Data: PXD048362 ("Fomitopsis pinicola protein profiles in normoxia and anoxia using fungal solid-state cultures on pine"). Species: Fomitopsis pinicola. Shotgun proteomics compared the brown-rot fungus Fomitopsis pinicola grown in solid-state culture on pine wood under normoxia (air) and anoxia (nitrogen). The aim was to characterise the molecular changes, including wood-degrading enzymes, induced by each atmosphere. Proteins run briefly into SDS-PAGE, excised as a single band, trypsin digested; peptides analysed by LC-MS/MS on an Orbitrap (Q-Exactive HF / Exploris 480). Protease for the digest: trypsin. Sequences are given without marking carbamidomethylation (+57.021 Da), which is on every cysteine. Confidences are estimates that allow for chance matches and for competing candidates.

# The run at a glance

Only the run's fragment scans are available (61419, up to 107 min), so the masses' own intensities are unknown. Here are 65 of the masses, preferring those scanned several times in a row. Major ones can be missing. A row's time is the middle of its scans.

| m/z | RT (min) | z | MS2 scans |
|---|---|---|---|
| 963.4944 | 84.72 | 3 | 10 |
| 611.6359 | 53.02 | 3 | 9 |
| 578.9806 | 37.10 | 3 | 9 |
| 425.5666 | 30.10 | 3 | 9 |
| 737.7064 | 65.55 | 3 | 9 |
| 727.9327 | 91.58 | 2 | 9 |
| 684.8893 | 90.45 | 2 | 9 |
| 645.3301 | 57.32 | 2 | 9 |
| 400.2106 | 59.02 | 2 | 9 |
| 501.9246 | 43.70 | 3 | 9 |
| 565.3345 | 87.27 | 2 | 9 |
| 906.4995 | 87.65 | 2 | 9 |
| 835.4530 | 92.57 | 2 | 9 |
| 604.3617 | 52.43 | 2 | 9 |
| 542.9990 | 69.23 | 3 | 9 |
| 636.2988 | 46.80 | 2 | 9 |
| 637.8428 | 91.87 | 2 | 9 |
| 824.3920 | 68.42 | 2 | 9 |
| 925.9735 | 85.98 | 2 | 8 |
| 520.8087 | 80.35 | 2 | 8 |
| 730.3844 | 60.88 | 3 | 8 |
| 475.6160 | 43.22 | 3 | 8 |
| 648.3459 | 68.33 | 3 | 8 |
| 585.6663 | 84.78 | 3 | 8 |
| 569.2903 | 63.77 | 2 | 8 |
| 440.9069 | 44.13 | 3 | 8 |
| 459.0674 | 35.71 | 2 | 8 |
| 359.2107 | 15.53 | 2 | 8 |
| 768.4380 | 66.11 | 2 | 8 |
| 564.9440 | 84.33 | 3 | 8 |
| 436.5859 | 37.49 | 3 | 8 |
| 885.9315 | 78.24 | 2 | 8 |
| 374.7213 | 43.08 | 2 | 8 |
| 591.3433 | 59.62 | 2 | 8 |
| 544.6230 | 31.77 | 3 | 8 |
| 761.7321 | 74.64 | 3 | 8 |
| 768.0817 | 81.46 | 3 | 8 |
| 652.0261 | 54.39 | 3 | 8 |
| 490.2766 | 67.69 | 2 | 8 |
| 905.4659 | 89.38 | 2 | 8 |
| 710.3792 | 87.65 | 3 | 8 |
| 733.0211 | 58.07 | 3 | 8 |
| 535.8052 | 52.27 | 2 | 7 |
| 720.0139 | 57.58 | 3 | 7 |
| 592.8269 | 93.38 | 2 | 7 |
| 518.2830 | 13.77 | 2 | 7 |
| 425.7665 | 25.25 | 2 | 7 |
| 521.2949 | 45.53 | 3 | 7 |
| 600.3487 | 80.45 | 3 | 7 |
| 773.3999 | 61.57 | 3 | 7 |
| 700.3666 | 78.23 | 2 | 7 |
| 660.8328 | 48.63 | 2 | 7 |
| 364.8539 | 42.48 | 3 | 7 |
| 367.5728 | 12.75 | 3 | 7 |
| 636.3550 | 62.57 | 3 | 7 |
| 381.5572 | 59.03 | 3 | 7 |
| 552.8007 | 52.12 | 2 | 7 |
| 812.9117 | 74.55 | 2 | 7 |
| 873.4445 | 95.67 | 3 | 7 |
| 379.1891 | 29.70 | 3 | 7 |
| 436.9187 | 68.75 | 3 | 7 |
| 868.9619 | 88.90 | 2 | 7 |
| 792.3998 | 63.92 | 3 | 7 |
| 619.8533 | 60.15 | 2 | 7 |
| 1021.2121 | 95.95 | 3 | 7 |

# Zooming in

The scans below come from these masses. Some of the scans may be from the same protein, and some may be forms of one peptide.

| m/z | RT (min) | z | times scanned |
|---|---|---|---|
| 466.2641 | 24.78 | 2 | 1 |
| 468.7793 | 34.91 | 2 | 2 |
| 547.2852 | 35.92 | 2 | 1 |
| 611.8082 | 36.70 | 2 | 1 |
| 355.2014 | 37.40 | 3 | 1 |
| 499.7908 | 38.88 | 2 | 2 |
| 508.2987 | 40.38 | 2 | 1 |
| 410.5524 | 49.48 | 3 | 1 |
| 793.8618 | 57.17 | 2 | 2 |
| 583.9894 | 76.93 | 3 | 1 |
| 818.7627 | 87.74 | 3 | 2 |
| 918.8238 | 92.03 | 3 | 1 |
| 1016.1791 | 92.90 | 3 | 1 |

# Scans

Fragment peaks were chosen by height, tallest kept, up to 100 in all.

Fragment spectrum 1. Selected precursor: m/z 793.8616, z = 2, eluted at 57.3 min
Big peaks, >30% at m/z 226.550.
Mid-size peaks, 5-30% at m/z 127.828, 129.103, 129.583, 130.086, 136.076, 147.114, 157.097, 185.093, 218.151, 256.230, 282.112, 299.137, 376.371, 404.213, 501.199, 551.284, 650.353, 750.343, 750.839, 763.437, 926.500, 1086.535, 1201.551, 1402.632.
What each peak is: {"147.114": "y1 +K", "218.151": "y2 +A", "404.213": "y4 +GE", "551.284": "y5 +F", "650.353": "y6 +V", "763.437": "y7 +I", "926.500": "y8 +Y", "1086.535": "y9 +C", "1201.551": "y10 +D", "1402.632": "y12 +NS", "750.343": "y13++ +P", "185.093": "b2 +SP", "299.137": "b3 +N", "501.199": "b5 +SD", "129.103": "y1-H2O", "130.086": "y1-NH3", "282.112": "b3-NH3", "157.097": "a2", "136.076": "imm. Y", "750.839": "y13++ iso1"}
Rank 1: SPNSDCYIVFGEAK (secure, 99%)
Protein: Nascent polypeptide-associated complex subunit alpha (DAEQUDRAFT_812638, A0A165P540, Daedalea quercina)

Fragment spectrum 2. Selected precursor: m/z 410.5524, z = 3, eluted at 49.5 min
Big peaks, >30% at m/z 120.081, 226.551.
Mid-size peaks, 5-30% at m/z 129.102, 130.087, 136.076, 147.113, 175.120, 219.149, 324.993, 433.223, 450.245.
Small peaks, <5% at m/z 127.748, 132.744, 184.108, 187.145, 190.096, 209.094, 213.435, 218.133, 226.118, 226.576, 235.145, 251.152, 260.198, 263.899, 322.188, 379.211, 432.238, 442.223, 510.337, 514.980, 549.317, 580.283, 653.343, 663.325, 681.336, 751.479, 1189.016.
What each peak is: {"175.120": "y1 +R", "322.188": "y2 +F", "450.245": "y3 +Q", "549.317": "y4 +V", "433.223": "b3 +FRE", "580.283": "b4 +F", "681.336": "b5 +T", "432.238": "y3-H2O", "663.325": "b5-H2O", "653.343": "a5", "120.081": "imm. F"}
Rank 1: FREFTVQFR (secure, 99%)
Protein: dynamin GTPase (FOMPIDRAFT_1023297, S8FT84, Fomitopsis schrenkii)

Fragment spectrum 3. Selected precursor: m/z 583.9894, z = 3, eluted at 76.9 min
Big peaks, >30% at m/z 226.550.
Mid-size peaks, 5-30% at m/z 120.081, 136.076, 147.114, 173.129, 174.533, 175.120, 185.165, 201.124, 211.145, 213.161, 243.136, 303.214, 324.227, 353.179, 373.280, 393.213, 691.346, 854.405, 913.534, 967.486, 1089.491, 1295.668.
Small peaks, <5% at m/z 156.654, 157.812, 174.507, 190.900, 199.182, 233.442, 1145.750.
What each peak is: {"175.120": "y1 +R", "303.214": "y2 +K", "691.346": "y5 +WSD", "854.405": "y6 +Y", "967.486": "y7 +L", "213.161": "b2 +VL", "185.165": "a2", "136.076": "imm. Y"}
Rank 1: VLTVLEQLYWSDKR (probable, 90%)
Protein: dynamin GTPase (FOMPIDRAFT_1023297, S8FT84, Fomitopsis schrenkii)

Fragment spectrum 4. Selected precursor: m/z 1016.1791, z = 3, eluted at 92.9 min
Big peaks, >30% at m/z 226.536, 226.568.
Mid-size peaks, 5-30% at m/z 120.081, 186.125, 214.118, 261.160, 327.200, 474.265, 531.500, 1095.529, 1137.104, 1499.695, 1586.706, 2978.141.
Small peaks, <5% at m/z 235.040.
What each peak is: {"1499.695": "y13", "1586.706": "y14 +S", "214.118": "b2 +NV", "327.200": "b3 +L", "474.265": "b4 +F", "186.125": "a2", "120.081": "imm. F"}
Rank 1: NVLFVIATPDVYKSPNSDCYIVFGEAK (uncertain, 60%); something else (uncertain, 40%)
Protein: Nascent polypeptide-associated complex subunit alpha (DAEQUDRAFT_812638, A0A165P540, Daedalea quercina), if the peptide is right

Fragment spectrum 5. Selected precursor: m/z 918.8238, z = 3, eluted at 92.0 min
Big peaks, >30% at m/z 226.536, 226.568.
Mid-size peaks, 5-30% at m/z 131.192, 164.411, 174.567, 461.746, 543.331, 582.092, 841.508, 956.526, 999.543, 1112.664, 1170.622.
What each peak is: {"543.331": "y5", "956.526": "y9", "1170.622": "y11 +DV", "1112.664": "b9"}
Rank 1: YIREPNIILAVCAADVDLANSPALR (uncertain, 60%); something else (uncertain, 40%)
Protein: dynamin GTPase (FOMPIDRAFT_1023297, S8FT84, Fomitopsis schrenkii), if the peptide is right

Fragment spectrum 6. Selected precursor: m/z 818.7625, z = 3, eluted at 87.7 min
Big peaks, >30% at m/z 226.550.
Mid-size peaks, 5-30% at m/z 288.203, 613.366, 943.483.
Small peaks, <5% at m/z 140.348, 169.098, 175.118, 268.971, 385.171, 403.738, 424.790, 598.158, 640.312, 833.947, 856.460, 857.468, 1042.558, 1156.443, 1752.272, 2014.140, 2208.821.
What each peak is: {"175.118": "y1 +R", "288.203": "y2 +L", "613.366": "y5 +PID", "856.460": "y7 +NE", "943.483": "y8 +S", "1042.558": "y9 +V", "385.171": "internal PATD", "857.468": "y7 iso1"}
Rank 1: TLTDLNLSVPATDAVSNEPIDLR (probable, 90%)
Protein: dynamin GTPase (FOMPIDRAFT_1023297, S8FT84, Fomitopsis schrenkii)

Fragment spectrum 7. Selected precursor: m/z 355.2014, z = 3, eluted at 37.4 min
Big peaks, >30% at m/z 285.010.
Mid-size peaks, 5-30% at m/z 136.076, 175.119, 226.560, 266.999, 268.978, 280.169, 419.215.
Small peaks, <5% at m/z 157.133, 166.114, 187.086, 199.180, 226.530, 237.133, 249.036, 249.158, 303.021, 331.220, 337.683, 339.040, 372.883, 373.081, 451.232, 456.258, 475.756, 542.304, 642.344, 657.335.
What each peak is: {"175.119": "y1 +R", "331.220": "y2 +R", "166.114": "y2++", "280.169": "y4++ +LD", "337.683": "y5++ +D", "419.215": "y6++ +Y", "475.756": "y7++ +L", "542.304": "y4-NH3", "657.335": "y5-NH3", "199.180": "a2", "136.076": "imm. Y"}
Rank 1: LLYDLDRR (secure, 99%)
Protein: dynamin GTPase (FOMPIDRAFT_1023297, S8FT84, Fomitopsis schrenkii)

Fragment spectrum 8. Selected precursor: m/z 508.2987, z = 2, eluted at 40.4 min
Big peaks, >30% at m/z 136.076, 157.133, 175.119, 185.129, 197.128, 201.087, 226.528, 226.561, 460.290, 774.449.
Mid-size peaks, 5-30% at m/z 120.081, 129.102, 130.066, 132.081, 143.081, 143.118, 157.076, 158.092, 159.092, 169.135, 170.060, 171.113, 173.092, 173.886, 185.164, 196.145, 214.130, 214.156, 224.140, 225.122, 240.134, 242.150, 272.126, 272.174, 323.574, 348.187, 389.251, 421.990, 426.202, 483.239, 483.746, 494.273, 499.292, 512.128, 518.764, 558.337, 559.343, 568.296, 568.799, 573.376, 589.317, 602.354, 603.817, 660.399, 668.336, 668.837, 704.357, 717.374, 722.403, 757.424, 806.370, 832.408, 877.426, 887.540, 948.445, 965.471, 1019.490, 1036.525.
What each peak is: {"175.119": "y1 +R", "389.251": "y3 +TL", "460.290": "y4 +A", "573.376": "y5 +L", "660.399": "y6 +S", "774.449": "y7 +N", "887.540": "y8 +L", "242.150": "b2 +QL", "158.092": "y1-NH3", "757.424": "y7-NH3", "224.140": "b2-H2O", "225.122": "b2-NH3", "426.202": "b4-NH3", "214.156": "a2", "499.292": "precursor-H2O++"}
Rank 1: QLNSLATLR (secure, 99%)
Protein: dynamin GTPase (FOMPIDRAFT_1023297, S8FT84, Fomitopsis schrenkii)

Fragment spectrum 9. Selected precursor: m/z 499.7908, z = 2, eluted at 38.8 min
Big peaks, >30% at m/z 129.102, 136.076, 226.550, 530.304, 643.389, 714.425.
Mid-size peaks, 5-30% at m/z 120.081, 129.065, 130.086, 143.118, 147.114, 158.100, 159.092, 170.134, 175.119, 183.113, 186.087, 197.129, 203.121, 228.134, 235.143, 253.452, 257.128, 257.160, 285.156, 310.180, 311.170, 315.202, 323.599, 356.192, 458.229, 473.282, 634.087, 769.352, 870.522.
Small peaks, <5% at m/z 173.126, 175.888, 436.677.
What each peak is: {"175.119": "y1 +R", "473.282": "y5", "530.304": "y6 +G", "643.389": "y7 +L", "714.425": "y8 +A", "870.522": "y10 +GV", "129.065": "b2 +GA", "186.087": "b3 +G", "285.156": "b4 +V", "356.192": "b5 +A", "257.160": "a4", "228.134": "internal AGV"}
Rank 1: GAGVALGGIAGR (secure, 99%)
Protein: ThuA-like domain-containing protein (FOMPIDRAFT_1135988, S8EV11, Fomitopsis schrenkii)

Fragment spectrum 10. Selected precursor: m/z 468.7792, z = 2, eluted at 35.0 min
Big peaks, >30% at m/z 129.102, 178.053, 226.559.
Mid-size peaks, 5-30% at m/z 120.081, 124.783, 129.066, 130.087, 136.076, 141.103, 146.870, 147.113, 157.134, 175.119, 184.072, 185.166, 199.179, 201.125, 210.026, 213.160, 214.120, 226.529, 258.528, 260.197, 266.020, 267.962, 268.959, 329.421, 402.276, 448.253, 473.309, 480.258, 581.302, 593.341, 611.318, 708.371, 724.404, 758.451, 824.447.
What each peak is: {"175.119": "y1 +R", "448.253": "y4 +TAT", "611.318": "y5 +Y", "724.404": "y6 +I", "213.160": "b2 +VL", "185.166": "a2", "136.076": "imm. Y"}
Rank 1: VLIYTATR (secure, 98%)
Protein: ThuA-like domain-containing protein (FOMPIDRAFT_1135988, S8EV11, Fomitopsis schrenkii)

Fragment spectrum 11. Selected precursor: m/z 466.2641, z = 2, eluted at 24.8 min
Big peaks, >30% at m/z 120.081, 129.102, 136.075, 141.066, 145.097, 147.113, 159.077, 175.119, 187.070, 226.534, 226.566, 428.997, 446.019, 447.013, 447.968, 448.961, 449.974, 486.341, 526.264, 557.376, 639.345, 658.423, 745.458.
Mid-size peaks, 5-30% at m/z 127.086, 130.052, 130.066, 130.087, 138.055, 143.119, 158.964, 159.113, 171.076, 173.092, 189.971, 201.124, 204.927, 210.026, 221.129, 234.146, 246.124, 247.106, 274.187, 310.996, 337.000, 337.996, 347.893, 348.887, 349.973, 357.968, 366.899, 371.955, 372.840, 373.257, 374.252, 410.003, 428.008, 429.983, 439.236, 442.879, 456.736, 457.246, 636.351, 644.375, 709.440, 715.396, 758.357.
What each peak is: {"175.119": "y1 +R", "274.187": "y2 +V", "373.257": "y3 +V", "486.341": "y4 +L", "557.376": "y5 +A", "658.423": "y6 +T", "745.458": "y7 +S", "187.070": "b2 +GE", "159.077": "a2"}
Rank 1: GESTALVVR (secure, 99%)
Protein: dynamin GTPase (FOMPIDRAFT_1023297, S8FT84, Fomitopsis schrenkii)

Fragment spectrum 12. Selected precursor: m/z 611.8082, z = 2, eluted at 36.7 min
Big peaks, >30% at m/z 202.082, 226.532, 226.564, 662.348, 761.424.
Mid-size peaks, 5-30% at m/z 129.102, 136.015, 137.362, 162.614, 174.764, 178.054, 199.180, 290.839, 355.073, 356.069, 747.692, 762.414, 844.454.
What each peak is: {"662.348": "y6", "761.424": "y7 +V", "202.082": "b2 +SN", "844.454": "y8-CH4SO"}
Rank 1: SNLM(+15.99)VGTDTLR (probable, 90%)
Protein: dynamin GTPase (FOMPIDRAFT_1023297, S8FT84, Fomitopsis schrenkii)

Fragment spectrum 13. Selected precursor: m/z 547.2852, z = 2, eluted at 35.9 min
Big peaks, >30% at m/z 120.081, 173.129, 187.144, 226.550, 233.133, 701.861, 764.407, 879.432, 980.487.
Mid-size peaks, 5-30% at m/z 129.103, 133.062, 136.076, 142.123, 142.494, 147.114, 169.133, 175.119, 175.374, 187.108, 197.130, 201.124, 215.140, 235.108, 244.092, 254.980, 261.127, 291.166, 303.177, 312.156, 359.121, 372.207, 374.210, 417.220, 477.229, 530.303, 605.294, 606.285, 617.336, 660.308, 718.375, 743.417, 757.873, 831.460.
What each peak is: {"175.119": "y1 +R", "303.177": "y2 +Q", "530.303": "y4 +NI", "617.336": "y5 +S", "764.407": "y6 +F", "879.432": "y7 +D", "980.487": "y8 +T", "215.140": "b2 +IT", "477.229": "b4 +DF", "197.130": "b2-H2O", "312.156": "b3-H2O", "660.308": "b6-H2O", "187.144": "a2", "235.108": "internal FS", "120.081": "imm. F"}
Rank 1: ITDFSNIQR (secure, 99%)
Protein: dynamin GTPase (FOMPIDRAFT_1023297, S8FT84, Fomitopsis schrenkii)

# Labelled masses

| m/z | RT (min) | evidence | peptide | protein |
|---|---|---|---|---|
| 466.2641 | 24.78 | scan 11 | GESTALVVR | dynamin GTPase (S8FT84) |
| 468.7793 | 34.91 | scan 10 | VLIYTATR | ThuA-like domain-containing protein (S8EV11) |
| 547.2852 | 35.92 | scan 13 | ITDFSNIQR | dynamin GTPase (S8FT84) |
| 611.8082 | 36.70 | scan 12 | SNLM(+15.99)VGTDTLR | dynamin GTPase (S8FT84) |
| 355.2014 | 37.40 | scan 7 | LLYDLDRR | dynamin GTPase (S8FT84) |
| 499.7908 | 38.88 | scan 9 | GAGVALGGIAGR | ThuA-like domain-containing protein (S8EV11) |
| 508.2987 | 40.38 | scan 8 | QLNSLATLR | dynamin GTPase (S8FT84) |
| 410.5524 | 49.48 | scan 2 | FREFTVQFR | dynamin GTPase (S8FT84) |
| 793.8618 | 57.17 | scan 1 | SPNSDCYIVFGEAK | Nascent polypeptide-associated complex subunit alpha (A0A165P540) |
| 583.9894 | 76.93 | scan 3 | VLTVLEQLYWSDKR | dynamin GTPase (S8FT84) |
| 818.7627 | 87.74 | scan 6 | TLTDLNLSVPATDAVSNEPIDLR | dynamin GTPase (S8FT84) |
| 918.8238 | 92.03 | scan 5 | YIREPNIILAVCAADVDLANSPALR (uncertain) | dynamin GTPase (S8FT84), if the peptide is right |
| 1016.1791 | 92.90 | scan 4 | NVLFVIATPDVYKSPNSDCYIVFGEAK (uncertain) | Nascent polypeptide-associated complex subunit alpha (A0A165P540), if the peptide is right |

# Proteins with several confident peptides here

- Scans 2, 3, 6, 7, 8, 11, 12 and 13: 8 peptides of dynamin GTPase (FOMPIDRAFT_1023297, S8FT84, Fomitopsis schrenkii). These scans cover residues 305-336, 456-464, 482-492, 551-559, 575-588, 857-864 and 895-903 of its 922 residues. Scan 5 may belong here too.
- Scans 9 and 10: 2 peptides of ThuA-like domain-containing protein (FOMPIDRAFT_1135988, S8EV11, Fomitopsis schrenkii). These scans cover residues 9-16 and 193-204 of its 254 residues.